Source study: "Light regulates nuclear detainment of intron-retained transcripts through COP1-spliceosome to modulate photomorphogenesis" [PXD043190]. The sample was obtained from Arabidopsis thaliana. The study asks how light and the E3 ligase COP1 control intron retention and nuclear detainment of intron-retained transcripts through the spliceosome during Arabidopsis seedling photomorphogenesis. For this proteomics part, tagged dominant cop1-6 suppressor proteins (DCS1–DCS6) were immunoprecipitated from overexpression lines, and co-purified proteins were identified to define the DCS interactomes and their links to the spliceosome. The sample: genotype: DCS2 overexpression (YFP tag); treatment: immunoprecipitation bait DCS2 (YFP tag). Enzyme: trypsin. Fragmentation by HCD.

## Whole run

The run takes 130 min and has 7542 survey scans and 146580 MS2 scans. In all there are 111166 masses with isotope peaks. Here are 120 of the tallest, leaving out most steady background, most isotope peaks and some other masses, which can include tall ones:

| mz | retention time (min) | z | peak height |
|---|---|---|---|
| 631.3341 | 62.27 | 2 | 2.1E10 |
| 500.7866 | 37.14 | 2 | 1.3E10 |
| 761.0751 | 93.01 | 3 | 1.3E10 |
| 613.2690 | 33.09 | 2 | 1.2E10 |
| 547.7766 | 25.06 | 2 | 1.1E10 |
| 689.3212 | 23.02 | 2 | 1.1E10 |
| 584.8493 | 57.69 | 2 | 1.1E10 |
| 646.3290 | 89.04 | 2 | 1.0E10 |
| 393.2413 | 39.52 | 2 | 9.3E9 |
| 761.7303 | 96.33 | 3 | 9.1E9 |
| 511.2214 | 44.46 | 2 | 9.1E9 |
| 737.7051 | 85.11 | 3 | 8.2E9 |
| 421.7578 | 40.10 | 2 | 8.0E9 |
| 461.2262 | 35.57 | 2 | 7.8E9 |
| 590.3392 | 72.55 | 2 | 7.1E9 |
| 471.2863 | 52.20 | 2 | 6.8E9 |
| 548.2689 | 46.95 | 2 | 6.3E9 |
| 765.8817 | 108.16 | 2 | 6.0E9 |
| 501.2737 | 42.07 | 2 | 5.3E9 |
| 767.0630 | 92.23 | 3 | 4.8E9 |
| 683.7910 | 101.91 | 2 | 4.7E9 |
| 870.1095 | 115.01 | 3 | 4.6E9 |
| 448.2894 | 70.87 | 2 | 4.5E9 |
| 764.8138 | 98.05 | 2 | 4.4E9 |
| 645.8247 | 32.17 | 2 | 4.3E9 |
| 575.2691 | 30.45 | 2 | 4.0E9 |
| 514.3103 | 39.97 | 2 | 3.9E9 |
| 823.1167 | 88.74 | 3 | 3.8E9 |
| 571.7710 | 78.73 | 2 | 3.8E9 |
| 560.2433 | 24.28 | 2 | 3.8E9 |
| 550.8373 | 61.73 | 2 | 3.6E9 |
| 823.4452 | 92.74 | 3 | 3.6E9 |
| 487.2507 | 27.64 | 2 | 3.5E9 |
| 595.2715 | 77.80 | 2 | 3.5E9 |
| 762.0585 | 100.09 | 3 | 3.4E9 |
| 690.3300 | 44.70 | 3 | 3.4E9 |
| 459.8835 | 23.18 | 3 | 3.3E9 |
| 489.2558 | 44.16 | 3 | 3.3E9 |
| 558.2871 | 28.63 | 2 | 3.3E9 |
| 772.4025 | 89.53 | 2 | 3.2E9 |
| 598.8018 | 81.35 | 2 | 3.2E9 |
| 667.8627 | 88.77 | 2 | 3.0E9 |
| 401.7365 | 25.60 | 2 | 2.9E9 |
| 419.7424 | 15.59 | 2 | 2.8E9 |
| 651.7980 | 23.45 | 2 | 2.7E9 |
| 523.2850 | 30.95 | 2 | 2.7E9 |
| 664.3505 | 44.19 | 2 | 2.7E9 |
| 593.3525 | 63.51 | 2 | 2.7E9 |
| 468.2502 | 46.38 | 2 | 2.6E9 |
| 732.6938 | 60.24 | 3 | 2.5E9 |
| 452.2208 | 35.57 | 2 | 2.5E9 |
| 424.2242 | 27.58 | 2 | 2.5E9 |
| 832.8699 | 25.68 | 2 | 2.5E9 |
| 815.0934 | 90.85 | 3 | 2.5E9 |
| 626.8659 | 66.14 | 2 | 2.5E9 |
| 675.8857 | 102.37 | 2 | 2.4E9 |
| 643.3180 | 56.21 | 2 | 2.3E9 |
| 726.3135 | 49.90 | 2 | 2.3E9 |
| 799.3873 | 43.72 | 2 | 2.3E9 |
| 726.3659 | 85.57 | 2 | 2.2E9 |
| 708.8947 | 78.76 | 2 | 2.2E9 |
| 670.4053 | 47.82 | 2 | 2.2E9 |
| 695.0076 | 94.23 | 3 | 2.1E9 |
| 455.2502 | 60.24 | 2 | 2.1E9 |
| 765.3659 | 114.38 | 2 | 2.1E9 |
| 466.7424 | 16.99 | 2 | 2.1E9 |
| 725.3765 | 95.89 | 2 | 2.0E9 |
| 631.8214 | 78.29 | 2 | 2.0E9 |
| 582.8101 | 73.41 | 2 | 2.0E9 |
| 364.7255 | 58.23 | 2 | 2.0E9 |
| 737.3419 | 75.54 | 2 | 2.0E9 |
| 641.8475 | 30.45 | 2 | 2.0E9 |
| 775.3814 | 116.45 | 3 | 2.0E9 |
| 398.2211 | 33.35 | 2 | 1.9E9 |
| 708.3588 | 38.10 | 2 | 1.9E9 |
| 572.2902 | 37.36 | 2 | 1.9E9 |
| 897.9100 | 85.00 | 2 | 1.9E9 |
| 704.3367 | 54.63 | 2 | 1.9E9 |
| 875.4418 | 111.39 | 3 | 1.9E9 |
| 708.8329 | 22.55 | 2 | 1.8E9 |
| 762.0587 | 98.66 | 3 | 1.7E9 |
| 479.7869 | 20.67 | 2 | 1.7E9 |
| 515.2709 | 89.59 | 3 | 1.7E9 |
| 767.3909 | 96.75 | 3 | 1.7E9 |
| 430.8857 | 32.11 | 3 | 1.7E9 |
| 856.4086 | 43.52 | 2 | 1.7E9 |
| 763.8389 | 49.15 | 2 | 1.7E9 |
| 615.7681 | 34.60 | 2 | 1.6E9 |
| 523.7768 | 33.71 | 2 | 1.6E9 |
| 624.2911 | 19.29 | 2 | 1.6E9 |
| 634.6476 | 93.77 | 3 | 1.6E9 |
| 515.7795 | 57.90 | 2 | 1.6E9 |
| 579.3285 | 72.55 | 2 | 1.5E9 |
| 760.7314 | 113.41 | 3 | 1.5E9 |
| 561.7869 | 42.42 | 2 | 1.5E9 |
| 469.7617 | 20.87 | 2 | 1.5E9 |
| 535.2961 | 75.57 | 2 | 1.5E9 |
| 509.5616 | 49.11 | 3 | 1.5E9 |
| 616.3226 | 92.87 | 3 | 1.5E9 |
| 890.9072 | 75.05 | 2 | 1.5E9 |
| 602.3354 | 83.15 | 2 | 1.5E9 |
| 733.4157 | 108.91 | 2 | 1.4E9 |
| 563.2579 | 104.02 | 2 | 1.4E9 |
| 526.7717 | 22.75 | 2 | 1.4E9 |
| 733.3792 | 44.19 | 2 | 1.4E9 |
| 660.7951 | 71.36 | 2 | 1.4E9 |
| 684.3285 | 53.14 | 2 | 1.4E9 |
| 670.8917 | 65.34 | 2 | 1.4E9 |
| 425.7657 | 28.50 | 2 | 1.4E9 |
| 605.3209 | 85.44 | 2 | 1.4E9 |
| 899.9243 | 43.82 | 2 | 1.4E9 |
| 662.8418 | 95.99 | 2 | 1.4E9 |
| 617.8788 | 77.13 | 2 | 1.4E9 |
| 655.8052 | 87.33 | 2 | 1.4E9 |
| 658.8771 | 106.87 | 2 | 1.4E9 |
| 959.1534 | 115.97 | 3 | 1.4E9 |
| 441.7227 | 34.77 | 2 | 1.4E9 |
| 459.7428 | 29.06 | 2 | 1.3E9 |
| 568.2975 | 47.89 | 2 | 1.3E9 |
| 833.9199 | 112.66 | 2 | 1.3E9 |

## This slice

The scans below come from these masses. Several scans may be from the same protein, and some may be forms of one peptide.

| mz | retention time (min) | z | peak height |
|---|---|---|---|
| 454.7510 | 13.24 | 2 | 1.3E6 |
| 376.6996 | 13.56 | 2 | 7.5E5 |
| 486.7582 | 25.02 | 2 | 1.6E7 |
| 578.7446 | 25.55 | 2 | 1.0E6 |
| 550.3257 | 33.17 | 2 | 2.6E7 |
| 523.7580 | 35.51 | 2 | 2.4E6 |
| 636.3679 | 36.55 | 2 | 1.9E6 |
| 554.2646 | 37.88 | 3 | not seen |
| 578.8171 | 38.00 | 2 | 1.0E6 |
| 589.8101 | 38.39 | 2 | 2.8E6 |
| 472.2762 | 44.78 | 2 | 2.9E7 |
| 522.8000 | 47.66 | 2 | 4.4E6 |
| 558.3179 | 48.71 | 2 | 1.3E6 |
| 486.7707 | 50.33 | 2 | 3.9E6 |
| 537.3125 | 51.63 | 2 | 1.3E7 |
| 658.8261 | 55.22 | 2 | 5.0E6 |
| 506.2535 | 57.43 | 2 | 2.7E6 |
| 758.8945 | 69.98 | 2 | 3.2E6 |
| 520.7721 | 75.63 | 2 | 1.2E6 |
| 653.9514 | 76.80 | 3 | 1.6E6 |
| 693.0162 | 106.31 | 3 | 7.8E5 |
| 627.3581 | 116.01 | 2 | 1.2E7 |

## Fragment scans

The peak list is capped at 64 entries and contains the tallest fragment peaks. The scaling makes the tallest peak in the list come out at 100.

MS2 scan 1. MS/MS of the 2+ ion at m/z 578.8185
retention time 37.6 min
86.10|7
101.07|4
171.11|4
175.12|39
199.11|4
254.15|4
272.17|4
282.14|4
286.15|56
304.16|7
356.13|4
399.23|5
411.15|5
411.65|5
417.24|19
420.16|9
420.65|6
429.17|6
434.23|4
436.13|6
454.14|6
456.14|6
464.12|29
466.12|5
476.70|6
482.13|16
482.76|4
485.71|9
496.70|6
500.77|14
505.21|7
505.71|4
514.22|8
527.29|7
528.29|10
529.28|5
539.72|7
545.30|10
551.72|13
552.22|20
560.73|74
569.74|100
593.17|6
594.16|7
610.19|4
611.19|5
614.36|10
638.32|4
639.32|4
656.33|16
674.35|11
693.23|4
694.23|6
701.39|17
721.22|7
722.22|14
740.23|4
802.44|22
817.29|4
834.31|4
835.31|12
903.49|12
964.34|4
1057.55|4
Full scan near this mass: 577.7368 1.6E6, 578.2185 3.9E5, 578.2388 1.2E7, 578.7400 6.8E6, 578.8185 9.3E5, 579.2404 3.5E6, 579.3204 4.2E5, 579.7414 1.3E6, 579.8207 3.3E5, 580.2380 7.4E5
Candidate peptides: {"VGPTTSGTALPR": 0.99}
Annotation:
m/z 175.12: y1+ +R
m/z 272.17: y2+ +P
m/z 614.36: y6+
m/z 701.39: y7+ +S
m/z 802.44: y8+ +T
m/z 903.49: y9+ +T
m/z 500.77: y10++ +P
m/z 1057.55: y11+ +G
m/z 529.28: y11++
m/z 254.15: b3+ +VGP
m/z 86.10: immonium L/I

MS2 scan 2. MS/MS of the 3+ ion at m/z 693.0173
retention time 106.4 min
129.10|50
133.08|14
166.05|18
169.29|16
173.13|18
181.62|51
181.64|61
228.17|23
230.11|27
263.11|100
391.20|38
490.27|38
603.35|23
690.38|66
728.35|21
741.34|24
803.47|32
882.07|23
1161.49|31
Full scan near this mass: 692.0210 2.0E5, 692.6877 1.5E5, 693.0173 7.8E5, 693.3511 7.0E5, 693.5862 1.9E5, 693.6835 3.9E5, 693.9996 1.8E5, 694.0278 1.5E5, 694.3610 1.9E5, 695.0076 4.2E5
Candidate peptides: {"TQDAETLTGDELLSIVKPM(ox)": 0.99}
Annotation:
m/z 166.05: y1+ +M(ox)
m/z 263.11: y2+ +P
m/z 391.20: y3+ +K
m/z 490.27: y4+ +V
m/z 603.35: y5+ +I
m/z 690.38: y6+ +S
m/z 803.47: y7+ +L
m/z 230.11: b2+ +TQ
m/z 1161.49: b11+
m/z 741.34: b7-H2O+
m/z 228.17: internal-VK

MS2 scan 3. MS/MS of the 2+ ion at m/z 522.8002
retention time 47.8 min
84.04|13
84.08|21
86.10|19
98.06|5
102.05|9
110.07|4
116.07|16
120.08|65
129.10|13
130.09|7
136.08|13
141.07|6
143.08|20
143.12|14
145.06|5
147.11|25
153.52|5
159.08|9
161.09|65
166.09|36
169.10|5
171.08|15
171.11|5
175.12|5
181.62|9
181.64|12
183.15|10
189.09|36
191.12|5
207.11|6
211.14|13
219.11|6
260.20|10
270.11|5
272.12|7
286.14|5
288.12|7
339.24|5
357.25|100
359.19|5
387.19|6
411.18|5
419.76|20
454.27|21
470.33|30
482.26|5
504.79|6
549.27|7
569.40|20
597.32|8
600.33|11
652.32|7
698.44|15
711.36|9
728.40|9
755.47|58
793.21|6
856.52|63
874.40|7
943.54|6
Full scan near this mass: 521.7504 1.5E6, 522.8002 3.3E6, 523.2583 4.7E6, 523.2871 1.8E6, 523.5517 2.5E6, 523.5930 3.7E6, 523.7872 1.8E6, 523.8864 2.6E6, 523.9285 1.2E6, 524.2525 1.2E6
Candidate peptides: {"TSTGEVLPIK": 0.99}
Annotation:
m/z 147.11: y1+ +K
m/z 260.20: y2+ +I
m/z 357.25: y3+ +P
m/z 470.33: y4+ +L
m/z 569.40: y5+ +V
m/z 698.44: y6+ +E
m/z 755.47: y7+ +G
m/z 856.52: y8+ +T
m/z 943.54: y9+ +S
m/z 189.09: b2+ +TS
m/z 129.10: y1-H2O+
m/z 130.09: y1-NH3+
m/z 419.76: y8-H2O++
m/z 171.08: b2-H2O+
m/z 272.12: b3-H2O+
m/z 161.09: a2+
m/z 141.07: internal-TG-H2O
m/z 159.08: internal-TG
m/z 183.15: internal-LP-CO
m/z 211.14: internal-LP
m/z 270.11: internal-TGE-H2O
m/z 286.14: internal-GEV
m/z 288.12: internal-TGE
m/z 387.19: internal-TGEV
m/z 84.04: immonium E-H2O
m/z 84.08: immonium K-NH3
m/z 86.10: immonium L/I
m/z 102.05: immonium E

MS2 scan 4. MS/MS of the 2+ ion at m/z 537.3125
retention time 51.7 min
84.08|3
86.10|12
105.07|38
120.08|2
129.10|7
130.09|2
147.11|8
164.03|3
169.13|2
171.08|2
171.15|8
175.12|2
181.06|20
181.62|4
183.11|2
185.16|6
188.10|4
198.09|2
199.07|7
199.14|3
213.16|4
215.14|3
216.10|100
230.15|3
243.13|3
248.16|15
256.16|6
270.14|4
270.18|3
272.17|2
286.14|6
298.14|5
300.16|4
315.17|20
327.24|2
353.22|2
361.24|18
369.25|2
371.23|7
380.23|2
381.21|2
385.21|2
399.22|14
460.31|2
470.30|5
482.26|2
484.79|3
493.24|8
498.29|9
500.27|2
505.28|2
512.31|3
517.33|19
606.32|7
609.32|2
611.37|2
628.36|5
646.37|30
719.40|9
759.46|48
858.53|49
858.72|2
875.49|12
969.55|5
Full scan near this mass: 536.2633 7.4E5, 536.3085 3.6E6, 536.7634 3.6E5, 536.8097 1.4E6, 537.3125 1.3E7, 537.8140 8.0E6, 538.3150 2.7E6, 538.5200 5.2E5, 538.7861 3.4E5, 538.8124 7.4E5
Candidate peptides: {"SQVLEGVITK": 0.99}
Annotation:
m/z 147.11: y1+ +K
m/z 248.16: y2+ +T
m/z 361.24: y3+ +I
m/z 460.31: y4+ +V
m/z 517.33: y5+ +G
m/z 646.37: y6+ +E
m/z 759.46: y7+ +L
m/z 380.23: y7++
m/z 858.53: y8+ +V
m/z 216.10: b2+ +SQ
m/z 315.17: b3+ +V
m/z 129.10: y1-H2O+
m/z 130.09: y1-NH3+
m/z 230.15: y2-H2O+
m/z 628.36: y6-H2O+
m/z 371.23: y7-H2O++
m/z 969.55: y9-NH3+
m/z 484.79: y9-H2O++
m/z 198.09: b2-H2O+
m/z 199.07: b2-NH3+
m/z 298.14: b3-NH3+
m/z 188.10: a2+
m/z 185.16: internal-VL-CO
m/z 213.16: internal-VL
m/z 215.14: internal-IT
m/z 243.13: internal-LE
m/z 270.18: internal-GVI
m/z 286.14: internal-EGV
m/z 300.16: internal-LEG
m/z 399.22: internal-VLEG
m/z 84.08: immonium K-NH3
m/z 86.10: immonium L/I

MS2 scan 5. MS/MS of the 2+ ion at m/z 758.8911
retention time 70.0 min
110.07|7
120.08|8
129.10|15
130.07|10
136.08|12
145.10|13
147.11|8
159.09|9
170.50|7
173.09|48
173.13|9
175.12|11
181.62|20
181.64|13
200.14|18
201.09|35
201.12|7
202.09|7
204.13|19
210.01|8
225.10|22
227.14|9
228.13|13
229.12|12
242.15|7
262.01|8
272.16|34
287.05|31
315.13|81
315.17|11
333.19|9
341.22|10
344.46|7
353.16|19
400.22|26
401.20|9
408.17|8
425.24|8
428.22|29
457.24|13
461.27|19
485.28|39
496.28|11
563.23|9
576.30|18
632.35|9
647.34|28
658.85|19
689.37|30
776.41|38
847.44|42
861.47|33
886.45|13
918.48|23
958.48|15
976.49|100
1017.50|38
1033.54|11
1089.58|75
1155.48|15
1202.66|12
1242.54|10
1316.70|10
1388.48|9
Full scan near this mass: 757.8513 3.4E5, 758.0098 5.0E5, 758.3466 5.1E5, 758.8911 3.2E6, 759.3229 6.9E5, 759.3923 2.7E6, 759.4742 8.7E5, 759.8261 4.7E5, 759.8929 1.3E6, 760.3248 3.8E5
Candidate peptides: {"AENLLDTLADKEGK": 0.99}
Annotation:
m/z 147.11: y1+ +K
m/z 204.13: y2+ +G
m/z 461.27: y4+ +KE
m/z 576.30: y5+ +D
m/z 647.34: y6+ +A
m/z 861.47: y8+ +TL
m/z 976.49: y9+ +D
m/z 1089.58: y10+ +L
m/z 1202.66: y11+ +L
m/z 1316.70: y12+ +N
m/z 658.85: y12++
m/z 201.09: b2+ +AE
m/z 315.13: b3+ +N
m/z 428.22: b4+ +L
m/z 129.10: y1-H2O+
m/z 315.17: y3-H2O+
m/z 958.48: y9-H2O+
m/z 173.09: a2+
m/z 400.22: a4+
m/z 200.14: internal-NL-CO
m/z 201.12: internal-LD-CO
m/z 228.13: internal-NL
m/z 229.12: internal-LD
m/z 341.22: internal-NLL
m/z 401.20: internal-DTLA

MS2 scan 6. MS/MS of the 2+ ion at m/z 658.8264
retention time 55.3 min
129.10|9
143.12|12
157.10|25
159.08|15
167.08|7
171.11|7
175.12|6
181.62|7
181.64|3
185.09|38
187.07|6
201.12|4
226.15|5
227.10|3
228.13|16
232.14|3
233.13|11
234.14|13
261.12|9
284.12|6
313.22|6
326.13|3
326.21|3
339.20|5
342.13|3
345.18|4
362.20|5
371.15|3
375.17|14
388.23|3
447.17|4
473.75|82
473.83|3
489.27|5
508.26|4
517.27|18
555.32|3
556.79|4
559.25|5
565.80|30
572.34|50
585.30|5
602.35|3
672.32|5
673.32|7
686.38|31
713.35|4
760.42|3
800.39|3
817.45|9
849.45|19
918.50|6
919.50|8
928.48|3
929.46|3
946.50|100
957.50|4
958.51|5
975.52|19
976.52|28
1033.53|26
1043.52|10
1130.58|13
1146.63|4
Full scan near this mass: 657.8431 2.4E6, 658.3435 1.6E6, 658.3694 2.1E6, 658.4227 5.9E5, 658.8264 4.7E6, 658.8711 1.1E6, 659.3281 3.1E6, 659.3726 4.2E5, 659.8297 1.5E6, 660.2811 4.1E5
Candidate peptides: {"DAPSPYNPLQSK": 0.99}
Annotation:
m/z 234.14: y2+ +SK
m/z 362.20: y3+ +Q
m/z 572.34: y5+ +PL
m/z 686.38: y6+ +N
m/z 849.45: y7+ +Y
m/z 946.50: y8+ +P
m/z 473.75: y8++
m/z 1033.53: y9+ +S
m/z 517.27: y9++
m/z 1130.58: y10+ +P
m/z 565.80: y10++
m/z 187.07: b2+ +DA
m/z 284.12: b3+ +P
m/z 371.15: b4+ +S
m/z 129.10: y1-H2O+
m/z 345.18: y3-NH3+
m/z 555.32: y5-NH3+
m/z 928.48: y8-H2O+
m/z 929.46: y8-NH3+
m/z 508.26: y9-H2O++
m/z 556.79: y10-H2O++
m/z 159.08: a2+
m/z 157.10: internal-PS-CO
m/z 167.08: internal-PS-H2O
m/z 185.09: internal-PS
m/z 233.13: internal-PY-CO
m/z 261.12: internal-PY
m/z 339.20: internal-PLQ
m/z 375.17: internal-PYN
m/z 559.25: internal-PSPYN
m/z 585.30: internal-PYNPL

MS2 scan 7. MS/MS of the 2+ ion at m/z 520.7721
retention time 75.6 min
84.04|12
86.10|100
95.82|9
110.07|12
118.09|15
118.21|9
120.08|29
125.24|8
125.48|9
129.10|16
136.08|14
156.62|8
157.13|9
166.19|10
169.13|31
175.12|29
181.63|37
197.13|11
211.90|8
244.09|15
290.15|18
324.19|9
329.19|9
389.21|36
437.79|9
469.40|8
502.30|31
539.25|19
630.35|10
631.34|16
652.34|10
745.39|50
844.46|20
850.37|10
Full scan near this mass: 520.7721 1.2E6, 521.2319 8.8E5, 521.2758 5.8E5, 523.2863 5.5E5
Candidate peptides: {"(pyro)-QAINELVDR": 0.99}
Annotation:
m/z 175.12: y1+ +R
m/z 290.15: y2+ +D
m/z 389.21: y3+ +V
m/z 502.30: y4+ +L
m/z 631.34: y5+ +E
m/z 745.39: y6+ +N
m/z 539.25: b5+
m/z 652.34: b6+ +L
m/z 84.04: a1+
m/z 244.09: internal-NE
m/z 86.10: immonium L/I

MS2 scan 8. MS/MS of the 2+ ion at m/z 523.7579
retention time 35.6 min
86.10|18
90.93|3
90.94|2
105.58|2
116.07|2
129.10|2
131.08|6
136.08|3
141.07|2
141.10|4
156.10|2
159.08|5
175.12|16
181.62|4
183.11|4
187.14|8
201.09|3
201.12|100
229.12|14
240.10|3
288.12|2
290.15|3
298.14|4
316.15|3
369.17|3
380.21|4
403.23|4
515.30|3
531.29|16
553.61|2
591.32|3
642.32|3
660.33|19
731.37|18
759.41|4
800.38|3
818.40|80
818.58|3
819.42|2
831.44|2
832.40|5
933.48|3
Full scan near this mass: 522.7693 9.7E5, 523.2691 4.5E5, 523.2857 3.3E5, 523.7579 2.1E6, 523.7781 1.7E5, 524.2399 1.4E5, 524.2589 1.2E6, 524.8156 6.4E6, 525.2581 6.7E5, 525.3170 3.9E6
Candidate peptides: {"DISAEQIDR": 0.99}
Annotation:
m/z 175.12: y1+ +R
m/z 290.15: y2+ +D
m/z 403.23: y3+ +I
m/z 531.29: y4+ +Q
m/z 660.33: y5+ +E
m/z 731.37: y6+ +A
m/z 818.40: y7+ +S
m/z 229.12: b2+ +DI
m/z 316.15: b3+ +S
m/z 642.32: y5-H2O+
m/z 800.38: y7-H2O+
m/z 298.14: b3-H2O+
m/z 369.17: b4-H2O+
m/z 201.12: a2+
m/z 131.08: internal-SA-CO
m/z 141.07: internal-SA-H2O
m/z 159.08: internal-SA
m/z 288.12: internal-SAE
m/z 86.10: immonium L/I

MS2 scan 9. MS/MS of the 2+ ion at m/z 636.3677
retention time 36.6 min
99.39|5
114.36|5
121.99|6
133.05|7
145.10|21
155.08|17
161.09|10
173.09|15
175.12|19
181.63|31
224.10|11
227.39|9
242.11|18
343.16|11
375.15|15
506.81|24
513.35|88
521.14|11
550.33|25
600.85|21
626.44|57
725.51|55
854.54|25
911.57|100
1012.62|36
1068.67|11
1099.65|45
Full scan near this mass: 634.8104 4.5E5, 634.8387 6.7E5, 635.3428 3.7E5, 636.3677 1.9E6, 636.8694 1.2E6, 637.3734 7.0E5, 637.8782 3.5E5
Candidate peptides: {"ATSTGEVLPIKR": 0.99}
Annotation:
m/z 175.12: y1+ +R
m/z 513.35: y4+ +PIK
m/z 626.44: y5+ +L
m/z 725.51: y6+ +V
m/z 854.54: y7+ +E
m/z 911.57: y8+ +G
m/z 1012.62: y9+ +T
m/z 506.81: y9++
m/z 1099.65: y10+ +S
m/z 550.33: y10++
m/z 600.85: y11++ +T
m/z 173.09: b2+ +AT
m/z 155.08: b2-H2O+
m/z 242.11: b3-H2O+
m/z 343.16: b4-H2O+
m/z 145.10: a2+
m/z 375.15: internal-STGE

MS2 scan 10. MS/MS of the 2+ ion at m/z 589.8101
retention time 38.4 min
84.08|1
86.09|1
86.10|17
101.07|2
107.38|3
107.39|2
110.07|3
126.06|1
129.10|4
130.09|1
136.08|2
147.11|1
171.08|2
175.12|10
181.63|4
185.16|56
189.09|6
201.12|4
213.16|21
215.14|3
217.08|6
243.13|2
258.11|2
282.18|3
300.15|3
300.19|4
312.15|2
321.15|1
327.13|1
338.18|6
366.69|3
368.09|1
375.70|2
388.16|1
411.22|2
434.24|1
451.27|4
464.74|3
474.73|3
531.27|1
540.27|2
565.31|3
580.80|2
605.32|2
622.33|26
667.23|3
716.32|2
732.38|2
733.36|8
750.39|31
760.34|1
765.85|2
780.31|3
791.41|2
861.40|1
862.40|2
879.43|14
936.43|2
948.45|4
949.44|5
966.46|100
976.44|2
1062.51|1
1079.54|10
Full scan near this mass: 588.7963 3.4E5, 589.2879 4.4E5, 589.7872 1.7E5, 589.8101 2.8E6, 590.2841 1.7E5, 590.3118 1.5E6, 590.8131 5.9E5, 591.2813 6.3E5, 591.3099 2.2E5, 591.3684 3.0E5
Candidate peptides: {"VLSEQGNLYR": 0.99}
Annotation:
m/z 175.12: y1+ +R
m/z 338.18: y2+ +Y
m/z 451.27: y3+ +L
m/z 565.31: y4+ +N
m/z 622.33: y5+ +G
m/z 750.39: y6+ +Q
m/z 375.70: y6++
m/z 879.43: y7+ +E
m/z 966.46: y8+ +S
m/z 1079.54: y9+ +L
m/z 213.16: b2+ +VL
m/z 300.19: b3+ +S
m/z 321.15: y2-NH3+
m/z 434.24: y3-NH3+
m/z 733.36: y6-NH3+
m/z 862.40: y7-NH3+
m/z 948.45: y8-H2O+
m/z 949.44: y8-NH3+
m/z 474.73: y8-H2O++
m/z 1062.51: y9-NH3+
m/z 531.27: y9-H2O++
m/z 282.18: b3-H2O+
m/z 411.22: b4-H2O+
m/z 185.16: a2+
m/z 189.09: internal-SE-CO
m/z 201.12: internal-LS
m/z 217.08: internal-SE
m/z 258.11: internal-EQ
m/z 86.10: immonium L/I
m/z 101.07: immonium Q
m/z 136.08: immonium Y

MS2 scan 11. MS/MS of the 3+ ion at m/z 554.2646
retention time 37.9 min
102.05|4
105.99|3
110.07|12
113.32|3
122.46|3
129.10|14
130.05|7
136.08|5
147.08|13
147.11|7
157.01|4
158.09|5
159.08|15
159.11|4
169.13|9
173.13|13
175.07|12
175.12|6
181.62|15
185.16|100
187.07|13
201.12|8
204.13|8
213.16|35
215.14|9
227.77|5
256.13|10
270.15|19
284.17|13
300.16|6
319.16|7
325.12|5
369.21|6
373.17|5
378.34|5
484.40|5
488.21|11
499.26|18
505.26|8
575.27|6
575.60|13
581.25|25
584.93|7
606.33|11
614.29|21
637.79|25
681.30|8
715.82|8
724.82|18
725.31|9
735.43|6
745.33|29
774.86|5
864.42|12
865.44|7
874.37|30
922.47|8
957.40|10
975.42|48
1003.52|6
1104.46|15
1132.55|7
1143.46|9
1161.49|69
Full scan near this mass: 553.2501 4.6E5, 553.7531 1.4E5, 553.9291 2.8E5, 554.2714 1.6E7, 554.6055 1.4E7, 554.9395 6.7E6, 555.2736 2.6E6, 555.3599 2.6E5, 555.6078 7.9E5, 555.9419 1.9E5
Candidate peptides: {"IVSSIGETEMDSQHK": 0.99}
Annotation:
m/z 147.11: y1+ +K
m/z 284.17: y2+ +H
m/z 499.26: y4+ +SQ
m/z 614.29: y5+ +D
m/z 745.33: y6+ +M
m/z 373.17: y6++
m/z 874.37: y7+ +E
m/z 975.42: y8+ +T
m/z 488.21: y8++
m/z 1104.46: y9+ +E
m/z 1161.49: y10+ +G
m/z 581.25: y10++
m/z 637.79: y11++ +I
m/z 681.30: y12++ +S
m/z 724.82: y13++ +S
m/z 213.16: b2+ +IV
m/z 129.10: y1-H2O+
m/z 715.82: y13-H2O++
m/z 369.21: b4-H2O+
m/z 185.16: a2+
m/z 147.08: internal-SS-CO
m/z 159.08: internal-GE-CO
m/z 173.13: internal-SI-CO
m/z 175.07: internal-SS
m/z 187.07: internal-GE
m/z 201.12: internal-SI
m/z 300.16: internal-IGE
m/z 102.05: immonium E
m/z 110.07: immonium H

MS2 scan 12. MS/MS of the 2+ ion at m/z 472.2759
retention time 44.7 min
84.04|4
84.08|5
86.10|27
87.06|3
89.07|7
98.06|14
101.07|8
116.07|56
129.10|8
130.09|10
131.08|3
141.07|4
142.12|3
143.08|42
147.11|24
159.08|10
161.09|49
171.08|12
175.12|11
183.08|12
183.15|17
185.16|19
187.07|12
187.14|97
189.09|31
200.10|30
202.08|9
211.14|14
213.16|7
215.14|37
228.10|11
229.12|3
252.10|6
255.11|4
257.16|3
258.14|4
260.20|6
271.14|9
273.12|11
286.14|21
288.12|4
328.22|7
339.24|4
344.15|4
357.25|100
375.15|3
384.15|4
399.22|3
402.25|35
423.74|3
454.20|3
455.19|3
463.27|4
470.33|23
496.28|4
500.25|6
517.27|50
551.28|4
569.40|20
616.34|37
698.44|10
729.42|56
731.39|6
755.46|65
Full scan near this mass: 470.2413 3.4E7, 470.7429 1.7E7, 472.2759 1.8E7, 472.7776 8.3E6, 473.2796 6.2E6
Compared with scan 3, the neutral mass is about 101.05 Da lighter. Recurring here: that scan's y1+, y2+, y3+, y4+, y5+, y6+ and y7+.
Candidate peptides: {"STGEVLPIK": 0.99}
Annotation:
m/z 147.11: y1+ +K
m/z 260.20: y2+ +I
m/z 357.25: y3+ +P
m/z 470.33: y4+ +L
m/z 569.40: y5+ +V
m/z 698.44: y6+ +E
m/z 755.46: y7+ +G
m/z 189.09: b2+ +ST
m/z 375.15: b4+ +GE
m/z 129.10: y1-H2O+
m/z 130.09: y1-NH3+
m/z 339.24: y3-H2O+
m/z 171.08: b2-H2O+
m/z 228.10: b3-H2O+
m/z 161.09: a2+
m/z 463.27: p-H2O++
m/z 286.14: internal-GEV
m/z 288.12: internal-TGE
m/z 399.22: internal-GEVL
m/z 84.04: immonium E-H2O
m/z 84.08: immonium K-NH3
m/z 86.10: immonium L/I

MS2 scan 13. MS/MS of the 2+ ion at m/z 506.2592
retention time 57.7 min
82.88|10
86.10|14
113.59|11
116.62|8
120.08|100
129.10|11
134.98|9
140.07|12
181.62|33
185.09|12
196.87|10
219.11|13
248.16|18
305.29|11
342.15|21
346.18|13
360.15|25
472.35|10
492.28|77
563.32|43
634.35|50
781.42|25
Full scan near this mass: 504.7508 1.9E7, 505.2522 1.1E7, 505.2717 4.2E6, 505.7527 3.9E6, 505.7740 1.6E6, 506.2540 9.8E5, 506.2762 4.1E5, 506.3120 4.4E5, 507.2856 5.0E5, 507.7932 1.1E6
Candidate peptides: {"ETFAAPFTK": 0.99}
Annotation:
m/z 248.16: y2+ +TK
m/z 492.28: y4+ +PF
m/z 563.32: y5+ +A
m/z 634.35: y6+ +A
m/z 781.42: y7+ +F
m/z 129.10: y1-H2O+
m/z 360.15: b3-H2O+
m/z 219.11: internal-FA
m/z 346.18: internal-PFT
m/z 120.08: immonium F

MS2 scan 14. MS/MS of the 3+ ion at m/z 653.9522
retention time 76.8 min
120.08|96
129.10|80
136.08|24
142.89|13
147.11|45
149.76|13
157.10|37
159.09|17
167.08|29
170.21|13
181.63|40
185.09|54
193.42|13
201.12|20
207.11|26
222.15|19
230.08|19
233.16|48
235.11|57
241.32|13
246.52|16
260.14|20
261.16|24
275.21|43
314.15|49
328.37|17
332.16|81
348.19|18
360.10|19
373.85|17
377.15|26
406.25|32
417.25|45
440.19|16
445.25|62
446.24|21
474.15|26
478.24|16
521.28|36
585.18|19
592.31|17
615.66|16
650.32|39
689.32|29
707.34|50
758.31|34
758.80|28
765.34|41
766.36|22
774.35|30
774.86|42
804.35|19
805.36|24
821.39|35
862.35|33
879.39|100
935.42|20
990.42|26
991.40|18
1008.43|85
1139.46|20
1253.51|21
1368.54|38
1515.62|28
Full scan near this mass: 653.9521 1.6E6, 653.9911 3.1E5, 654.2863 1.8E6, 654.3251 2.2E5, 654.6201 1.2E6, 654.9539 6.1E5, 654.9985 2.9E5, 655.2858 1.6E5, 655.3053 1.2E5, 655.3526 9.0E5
Candidate peptides: {"PSFIFDNMENDEDMKK": 0.99}
Annotation:
m/z 147.11: y1+ +K
m/z 275.21: y2+ +K
m/z 406.25: y3+ +M
m/z 521.28: y4+ +D
m/z 650.32: y5+ +E
m/z 765.34: y6+ +D
m/z 879.39: y7+ +N
m/z 440.19: y7++
m/z 1008.43: y8+ +E
m/z 1139.46: y9+ +M
m/z 1253.51: y10+ +N
m/z 1368.54: y11+ +D
m/z 1515.62: y12+ +F
m/z 758.31: y12++
m/z 185.09: b2+ +PS
m/z 332.16: b3+ +F
m/z 445.25: b4+ +I
m/z 592.31: b5+ +F
m/z 707.34: b6+ +D
m/z 821.39: b7+ +N
m/z 129.10: y1-H2O+
m/z 862.35: y7-NH3+
m/z 990.42: y8-H2O+
m/z 991.40: y8-NH3+
m/z 167.08: b2-H2O+
m/z 314.15: b3-H2O+
m/z 689.32: b6-H2O+
m/z 804.35: b7-NH3+
m/z 157.10: a2+
m/z 417.25: a4+
m/z 207.11: internal-SF-CO
m/z 230.08: internal-DN
m/z 233.16: internal-FI-CO
m/z 235.11: internal-SF
m/z 260.14: internal-MK
m/z 261.16: internal-FI
m/z 348.19: internal-SFI
m/z 360.10: internal-DED
m/z 377.15: internal-FDN
m/z 474.15: internal-NDED
m/z 120.08: immonium F

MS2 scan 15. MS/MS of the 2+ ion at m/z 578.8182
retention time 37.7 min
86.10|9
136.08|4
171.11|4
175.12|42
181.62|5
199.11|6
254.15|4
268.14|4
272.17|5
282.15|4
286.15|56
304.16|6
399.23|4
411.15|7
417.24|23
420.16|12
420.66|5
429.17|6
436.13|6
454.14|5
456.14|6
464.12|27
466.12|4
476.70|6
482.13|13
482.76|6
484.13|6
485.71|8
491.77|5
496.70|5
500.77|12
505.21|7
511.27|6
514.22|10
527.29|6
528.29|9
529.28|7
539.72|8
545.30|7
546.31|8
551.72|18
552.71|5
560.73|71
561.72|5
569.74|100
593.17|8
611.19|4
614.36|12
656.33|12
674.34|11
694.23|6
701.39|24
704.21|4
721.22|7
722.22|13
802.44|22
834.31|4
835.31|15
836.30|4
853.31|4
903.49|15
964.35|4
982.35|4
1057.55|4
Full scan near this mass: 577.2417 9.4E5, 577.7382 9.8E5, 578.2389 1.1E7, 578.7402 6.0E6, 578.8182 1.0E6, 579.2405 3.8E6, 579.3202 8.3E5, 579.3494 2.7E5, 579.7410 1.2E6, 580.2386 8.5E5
The same precursor as scan 1 and at about the same time. Shared peaks include scan 1's y2+, y6+, y7+, y8+, y9+, y10++, y11+ and y11++.
Candidate peptides: {"VGPTTSGTALPR": 0.99}
Annotation:
m/z 175.12: y1+ +R
m/z 272.17: y2+ +P
m/z 614.36: y6+
m/z 701.39: y7+ +S
m/z 802.44: y8+ +T
m/z 903.49: y9+ +T
m/z 500.77: y10++ +P
m/z 1057.55: y11+ +G
m/z 529.28: y11++
m/z 254.15: b3+ +VGP
m/z 491.77: y10-H2O++
m/z 86.10: immonium L/I

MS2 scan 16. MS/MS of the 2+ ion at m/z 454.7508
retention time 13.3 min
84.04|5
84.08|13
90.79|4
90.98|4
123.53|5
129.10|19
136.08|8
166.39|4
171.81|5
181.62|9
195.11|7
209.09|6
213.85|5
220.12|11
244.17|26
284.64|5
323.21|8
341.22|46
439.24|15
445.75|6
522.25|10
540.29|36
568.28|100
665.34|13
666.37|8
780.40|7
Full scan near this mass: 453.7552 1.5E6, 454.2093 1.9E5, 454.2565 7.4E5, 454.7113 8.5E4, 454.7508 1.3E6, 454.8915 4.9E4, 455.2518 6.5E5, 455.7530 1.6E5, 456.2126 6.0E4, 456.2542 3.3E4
Candidate peptides: {"RGPQEPPK": 0.90}
Annotation:
m/z 244.17: y2+ +PK
m/z 341.22: y3+ +P
m/z 439.24: b4+
m/z 220.12: b4++
m/z 568.28: b5+ +E
m/z 284.64: b5++
m/z 665.34: b6+ +P
m/z 129.10: y1-H2O+
m/z 323.21: y3-H2O+
m/z 540.29: a5+
m/z 445.75: p-H2O++
m/z 195.11: internal-PP
m/z 84.04: immonium E-H2O
m/z 84.08: immonium K-NH3

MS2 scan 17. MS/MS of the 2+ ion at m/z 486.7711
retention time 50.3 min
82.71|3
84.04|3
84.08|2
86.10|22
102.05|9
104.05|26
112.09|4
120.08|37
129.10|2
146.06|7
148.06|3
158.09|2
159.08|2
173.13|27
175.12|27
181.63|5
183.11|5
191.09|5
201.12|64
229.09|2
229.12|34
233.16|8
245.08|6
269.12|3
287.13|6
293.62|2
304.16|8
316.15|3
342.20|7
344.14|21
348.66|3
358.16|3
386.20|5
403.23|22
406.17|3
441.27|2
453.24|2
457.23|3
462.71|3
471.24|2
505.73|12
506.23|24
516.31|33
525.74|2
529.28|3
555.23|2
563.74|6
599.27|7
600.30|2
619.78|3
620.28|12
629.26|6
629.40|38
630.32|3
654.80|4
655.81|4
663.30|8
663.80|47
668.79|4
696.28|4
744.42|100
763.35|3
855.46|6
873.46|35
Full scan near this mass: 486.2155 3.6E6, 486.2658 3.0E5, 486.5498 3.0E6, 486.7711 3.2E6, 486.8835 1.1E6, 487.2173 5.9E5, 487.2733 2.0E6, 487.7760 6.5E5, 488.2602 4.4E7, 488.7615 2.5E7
Candidate peptides: {"VEDLLVER": 0.99}
Annotation:
m/z 175.12: y1+ +R
m/z 304.16: y2+ +E
m/z 403.23: y3+ +V
m/z 516.31: y4+ +L
m/z 629.40: y5+ +L
m/z 744.42: y6+ +D
m/z 873.46: y7+ +E
m/z 229.12: b2+ +VE
m/z 344.14: b3+ +D
m/z 457.23: b4+ +L
m/z 158.09: y1-NH3+
m/z 287.13: y2-NH3+
m/z 386.20: y3-NH3+
m/z 855.46: y7-H2O+
m/z 201.12: a2+
m/z 316.15: a3+
m/z 245.08: internal-ED
m/z 342.20: internal-DLL
m/z 358.16: internal-EDL
m/z 441.27: internal-DLLV
m/z 84.04: immonium E-H2O
m/z 86.10: immonium L/I
m/z 102.05: immonium E
m/z 112.09: immonium R-NH3

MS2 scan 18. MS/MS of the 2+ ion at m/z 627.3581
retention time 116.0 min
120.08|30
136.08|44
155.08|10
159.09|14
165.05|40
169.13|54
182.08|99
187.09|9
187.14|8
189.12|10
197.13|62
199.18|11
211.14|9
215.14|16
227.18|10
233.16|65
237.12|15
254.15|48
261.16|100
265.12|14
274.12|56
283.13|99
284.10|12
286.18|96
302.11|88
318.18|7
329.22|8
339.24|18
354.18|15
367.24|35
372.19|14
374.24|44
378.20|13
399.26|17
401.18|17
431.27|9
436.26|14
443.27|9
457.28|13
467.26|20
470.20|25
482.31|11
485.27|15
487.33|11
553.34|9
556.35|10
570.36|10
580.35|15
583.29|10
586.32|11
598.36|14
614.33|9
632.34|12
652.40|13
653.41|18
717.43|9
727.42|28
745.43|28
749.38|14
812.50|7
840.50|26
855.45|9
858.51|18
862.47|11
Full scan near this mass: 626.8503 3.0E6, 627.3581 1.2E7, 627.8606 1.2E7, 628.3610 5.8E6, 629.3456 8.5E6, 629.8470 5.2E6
Candidate peptides: {"FLILGGGSLLTY": 0.99}
Annotation:
m/z 182.08: y1+ +Y
m/z 283.13: y2+ +T
m/z 261.16: b2+ +FL
m/z 374.24: b3+ +I
m/z 487.33: b4+ +L
m/z 745.43: b8+
m/z 858.51: b9+ +L
m/z 265.12: y2-H2O+
m/z 378.20: y3-H2O+
m/z 749.38: y8-H2O+
m/z 862.47: y9-H2O+
m/z 727.42: b8-H2O+
m/z 840.50: b9-H2O+
m/z 233.16: a2+
m/z 717.43: a8+
m/z 120.08: immonium F
m/z 136.08: immonium Y

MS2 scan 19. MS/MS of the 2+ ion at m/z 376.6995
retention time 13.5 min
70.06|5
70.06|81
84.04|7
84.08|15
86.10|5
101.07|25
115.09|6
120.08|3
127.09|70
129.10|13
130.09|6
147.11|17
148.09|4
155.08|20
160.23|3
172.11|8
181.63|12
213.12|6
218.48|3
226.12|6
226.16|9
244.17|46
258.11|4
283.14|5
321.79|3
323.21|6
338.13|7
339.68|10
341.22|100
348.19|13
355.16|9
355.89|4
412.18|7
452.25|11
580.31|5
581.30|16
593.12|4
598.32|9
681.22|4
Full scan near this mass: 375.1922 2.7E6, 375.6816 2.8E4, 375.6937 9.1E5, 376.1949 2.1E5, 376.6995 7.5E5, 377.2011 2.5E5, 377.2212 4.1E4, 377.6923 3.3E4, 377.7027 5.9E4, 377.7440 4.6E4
Compared with scan 16, this peptide measures about 156.10 Da lighter. The peaks in common include scan 16's y2+ and y3+. Moved by the same mass: scan 16's b4+ to 283.14 (b3+ here), b5+ to 412.18 (b4+ here).
Candidate peptides: {"GPQEPPK": 0.99}
Annotation:
m/z 147.11: y1+ +K
m/z 244.17: y2+ +P
m/z 341.22: y3+ +P
m/z 598.32: y5+ +QE
m/z 348.19: y6++ +P
m/z 155.08: b2+ +GP
m/z 283.14: b3+ +Q
m/z 412.18: b4+ +E
m/z 129.10: y1-H2O+
m/z 130.09: y1-NH3+
m/z 226.16: y2-H2O+
m/z 323.21: y3-H2O+
m/z 452.25: y4-H2O+
m/z 580.31: y5-H2O+
m/z 581.30: y5-NH3+
m/z 339.68: y6-NH3++
m/z 127.09: a2+
m/z 226.12: internal-PQ
m/z 258.11: internal-QE
m/z 355.16: internal-PQE
m/z 70.06: immonium P
m/z 84.04: immonium E-H2O
m/z 84.08: immonium K-NH3
m/z 101.07: immonium Q

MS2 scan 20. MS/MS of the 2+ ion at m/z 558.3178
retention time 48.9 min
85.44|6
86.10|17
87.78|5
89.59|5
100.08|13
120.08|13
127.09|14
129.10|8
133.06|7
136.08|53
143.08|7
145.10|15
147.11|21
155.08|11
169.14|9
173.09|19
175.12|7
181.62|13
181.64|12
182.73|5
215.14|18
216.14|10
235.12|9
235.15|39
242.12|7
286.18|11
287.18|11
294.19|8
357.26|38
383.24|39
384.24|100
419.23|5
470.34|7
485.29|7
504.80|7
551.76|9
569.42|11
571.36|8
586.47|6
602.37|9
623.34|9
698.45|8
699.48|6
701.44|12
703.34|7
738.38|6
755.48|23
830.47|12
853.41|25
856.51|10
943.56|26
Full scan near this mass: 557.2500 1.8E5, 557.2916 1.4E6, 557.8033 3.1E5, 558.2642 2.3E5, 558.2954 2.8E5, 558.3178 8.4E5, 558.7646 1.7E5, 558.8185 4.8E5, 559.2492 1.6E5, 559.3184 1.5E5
Relative to scan 3, the neutral mass is about 71.04 Da heavier. Recurring here: that scan's y1+, y3+, y4+, y5+, y6+, y7+ and y9+.
Candidate peptides: {"ATSTGEVLPIK": 0.99}
Annotation:
m/z 147.11: y1+ +K
m/z 357.26: y3+ +PI
m/z 470.34: y4+ +L
m/z 569.42: y5+ +V
m/z 698.45: y6+ +E
m/z 755.48: y7+ +G
m/z 943.56: y9+ +ST
m/z 173.09: b2+ +AT
m/z 129.10: y1-H2O+
m/z 155.08: b2-H2O+
m/z 242.12: b3-H2O+
m/z 145.10: a2+
m/z 86.10: immonium L/I

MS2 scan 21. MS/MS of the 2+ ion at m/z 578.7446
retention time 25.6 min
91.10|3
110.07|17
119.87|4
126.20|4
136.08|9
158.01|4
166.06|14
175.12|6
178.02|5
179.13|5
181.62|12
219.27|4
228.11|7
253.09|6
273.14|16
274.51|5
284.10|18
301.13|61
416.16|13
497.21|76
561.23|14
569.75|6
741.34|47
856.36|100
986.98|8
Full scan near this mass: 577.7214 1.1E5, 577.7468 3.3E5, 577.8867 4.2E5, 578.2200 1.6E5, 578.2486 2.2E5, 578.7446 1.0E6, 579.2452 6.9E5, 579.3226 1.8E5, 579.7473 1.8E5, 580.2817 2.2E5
Candidate peptides: {"YHDGSSFMGR": 0.85, "something unlisted": 0.15}
Annotation:
m/z 175.12: y1+ +R
m/z 741.34: y7+
m/z 856.36: y8+ +D
m/z 497.21: y9++ +H
m/z 301.13: b2+ +YH
m/z 416.16: b3+ +D
m/z 273.14: a2+
m/z 253.09: internal-HD
m/z 110.07: immonium H
m/z 136.08: immonium Y

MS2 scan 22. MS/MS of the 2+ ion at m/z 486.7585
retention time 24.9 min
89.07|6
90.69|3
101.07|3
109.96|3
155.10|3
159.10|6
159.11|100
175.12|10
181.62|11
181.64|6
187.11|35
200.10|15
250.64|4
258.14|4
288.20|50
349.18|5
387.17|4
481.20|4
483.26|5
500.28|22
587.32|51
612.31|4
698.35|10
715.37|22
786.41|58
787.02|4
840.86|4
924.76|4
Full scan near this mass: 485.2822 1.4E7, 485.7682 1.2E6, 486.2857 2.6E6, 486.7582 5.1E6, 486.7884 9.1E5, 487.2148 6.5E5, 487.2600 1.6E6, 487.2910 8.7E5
Candidate peptides: {"SVAQSPDLR": 0.99}
Annotation:
m/z 175.12: y1+ +R
m/z 288.20: y2+ +L
m/z 500.28: y4+ +PD
m/z 250.64: y4++
m/z 587.32: y5+ +S
m/z 715.37: y6+ +Q
m/z 786.41: y7+ +A
m/z 187.11: b2+ +SV
m/z 258.14: b3+ +A
m/z 483.26: y4-NH3+
m/z 698.35: y6-NH3+
m/z 349.18: y6-H2O++
m/z 159.11: a2+
m/z 200.10: internal-AQ
m/z 101.07: immonium Q

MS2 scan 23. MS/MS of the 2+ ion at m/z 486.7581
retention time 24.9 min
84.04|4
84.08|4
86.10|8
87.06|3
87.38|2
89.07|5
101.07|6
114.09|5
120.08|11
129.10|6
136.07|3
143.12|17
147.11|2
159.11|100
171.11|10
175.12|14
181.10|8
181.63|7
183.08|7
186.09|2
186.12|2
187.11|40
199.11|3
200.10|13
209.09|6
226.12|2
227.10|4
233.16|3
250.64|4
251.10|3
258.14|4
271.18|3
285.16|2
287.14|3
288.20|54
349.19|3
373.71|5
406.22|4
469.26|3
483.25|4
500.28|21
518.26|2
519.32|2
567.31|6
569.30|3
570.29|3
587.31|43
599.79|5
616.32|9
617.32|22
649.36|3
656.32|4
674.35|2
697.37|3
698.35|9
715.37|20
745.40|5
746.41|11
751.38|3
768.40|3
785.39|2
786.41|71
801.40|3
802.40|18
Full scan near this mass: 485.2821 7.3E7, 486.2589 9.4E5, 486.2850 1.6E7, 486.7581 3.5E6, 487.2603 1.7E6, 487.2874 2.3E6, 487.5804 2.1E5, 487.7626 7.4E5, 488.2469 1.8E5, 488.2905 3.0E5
Same precursor as scan 22 and at about the same time. Shared peaks include scan 22's b3+, y1+, y2+, y4+, y4++, y5+, y6+ and y7+.
Candidate peptides: {"SVAQSPDLR": 0.99}
Annotation:
m/z 175.12: y1+ +R
m/z 288.20: y2+ +L
m/z 500.28: y4+ +PD
m/z 250.64: y4++
m/z 587.31: y5+ +S
m/z 715.37: y6+ +Q
m/z 786.41: y7+ +A
m/z 187.11: b2+ +SV
m/z 258.14: b3+ +A
m/z 570.29: b6+ +QSP
m/z 271.18: y2-NH3+
m/z 483.25: y4-NH3+
m/z 569.30: y5-H2O+
m/z 285.16: y5-H2O++
m/z 697.37: y6-H2O+
m/z 698.35: y6-NH3+
m/z 349.19: y6-H2O++
m/z 768.40: y7-H2O+
m/z 159.11: a2+
m/z 143.12: internal-VA-CO
m/z 171.11: internal-VA
m/z 200.10: internal-AQ
m/z 287.14: internal-AQS
m/z 84.04: immonium Q-NH3
m/z 86.10: immonium L/I
m/z 101.07: immonium Q

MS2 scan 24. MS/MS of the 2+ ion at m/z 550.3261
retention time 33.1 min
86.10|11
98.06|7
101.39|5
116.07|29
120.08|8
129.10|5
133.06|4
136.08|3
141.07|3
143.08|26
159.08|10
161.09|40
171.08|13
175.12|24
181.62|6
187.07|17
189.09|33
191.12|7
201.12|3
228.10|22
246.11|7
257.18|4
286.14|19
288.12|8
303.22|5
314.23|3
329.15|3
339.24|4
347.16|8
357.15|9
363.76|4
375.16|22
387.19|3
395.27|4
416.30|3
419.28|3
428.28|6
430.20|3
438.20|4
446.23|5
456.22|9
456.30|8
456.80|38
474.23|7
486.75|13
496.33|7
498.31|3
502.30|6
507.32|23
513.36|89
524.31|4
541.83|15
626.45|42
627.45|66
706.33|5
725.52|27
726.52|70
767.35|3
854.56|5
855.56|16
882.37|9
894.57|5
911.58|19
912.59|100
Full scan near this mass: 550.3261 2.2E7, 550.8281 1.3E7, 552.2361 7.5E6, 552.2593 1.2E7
Compared with scan 12, the neutral mass is about 156.10 Da heavier. Recurring here: that scan's b2+ and b4+. Moved by the same mass: scan 12's y1+ to 303.22 (y2+ here), y2+ to 416.30 (y3+ here), y3+ to 513.36 (y4+ here), y4+ to 626.45 (y5+ here), y5+ to 725.52 (y6+ here).
Candidate peptides: {"STGEVLPIKR": 0.99}
Annotation:
m/z 175.12: y1+ +R
m/z 303.22: y2+ +K
m/z 416.30: y3+ +I
m/z 513.36: y4+ +P
m/z 626.45: y5+ +L
m/z 725.52: y6+ +V
m/z 854.56: y7+ +E
m/z 911.58: y8+ +G
m/z 456.30: y8++
m/z 189.09: b2+ +ST
m/z 246.11: b3+ +G
m/z 375.16: b4+ +E
m/z 474.23: b5+ +V
m/z 496.33: y4-NH3+
m/z 171.08: b2-H2O+
m/z 228.10: b3-H2O+
m/z 357.15: b4-H2O+
m/z 456.22: b5-H2O+
m/z 161.09: a2+
m/z 347.16: a4+
m/z 446.23: a5+
m/z 141.07: internal-TG-H2O
m/z 159.08: internal-TG
m/z 187.07: internal-GE
m/z 286.14: internal-GEV
m/z 288.12: internal-TGE
m/z 339.24: internal-PIK
m/z 387.19: internal-TGEV
m/z 86.10: immonium L/I

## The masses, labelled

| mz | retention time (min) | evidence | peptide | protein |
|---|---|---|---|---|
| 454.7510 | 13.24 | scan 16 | RGPQEPPK | PSAH1 (or a close relative) |
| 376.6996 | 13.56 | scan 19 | GPQEPPK | PSAH1 (or a close relative) |
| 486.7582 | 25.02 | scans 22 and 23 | SVAQSPDLR | BIG |
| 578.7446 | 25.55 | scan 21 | YHDGSSFMGR | BIG |
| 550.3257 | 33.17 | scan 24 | STGEVLPIKR | PSAH1 |
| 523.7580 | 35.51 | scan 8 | DISAEQIDR | BIG |
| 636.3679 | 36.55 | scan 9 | ATSTGEVLPIKR | PSAH1 |
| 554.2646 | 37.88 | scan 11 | IVSSIGETEMDSQHK | BIG |
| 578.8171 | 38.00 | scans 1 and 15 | VGPTTSGTALPR | BIG |
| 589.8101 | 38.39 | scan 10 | VLSEQGNLYR | BIG |
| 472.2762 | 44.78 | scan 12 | STGEVLPIK | PSAH1 |
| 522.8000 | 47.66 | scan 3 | TSTGEVLPIK | PSAH1 |
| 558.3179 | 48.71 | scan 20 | ATSTGEVLPIK | PSAH1 |
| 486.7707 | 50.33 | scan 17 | VEDLLVER | BIG |
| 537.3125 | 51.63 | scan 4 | SQVLEGVITK | BIG |
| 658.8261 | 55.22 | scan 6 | DAPSPYNPLQSK | PSAH1 (or a close relative) |
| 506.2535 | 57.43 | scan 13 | ETFAAPFTK | PSAH1 (or a close relative) |
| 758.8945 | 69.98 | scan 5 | AENLLDTLADKEGK | BIG |
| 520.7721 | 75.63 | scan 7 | (pyro)-QAINELVDR | BIG |
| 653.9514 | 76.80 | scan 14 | PSFIFDNMENDEDMKK | BIG |
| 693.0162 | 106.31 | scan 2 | TQDAETLTGDELLSIVKPM(ox) | BIG |
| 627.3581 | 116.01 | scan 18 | FLILGGGSLLTY | PSAH1 (or a close relative) |

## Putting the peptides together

- Scans 1, 2, 4, 5, 7, 8, 10, 11, 14, 15, 17, 21, 22 and 23: 12 peptides of Auxin transport protein BIG (BIG, Q9SRU2). These scans cover residues 892-899, 1240-1258, 1328-1336, 1956-1965, 2010-2019, 2280-2291, 3278-3286, 3523-3538, 3567-3581, 4617-4630 and 4975-4993 of its 5098 residues.
- Scans 3, 6, 9, 12, 13, 16, 18, 19, 20 and 24: 10 peptides of Photosystem I reaction center subunit VI-1, chloroplastic (PSAH1, Q9SUI7). These scans cover residues 77-88, 91-99, 106-117 and 120-138 of its 145 residues. 5 of the peptides could also come from a close relative.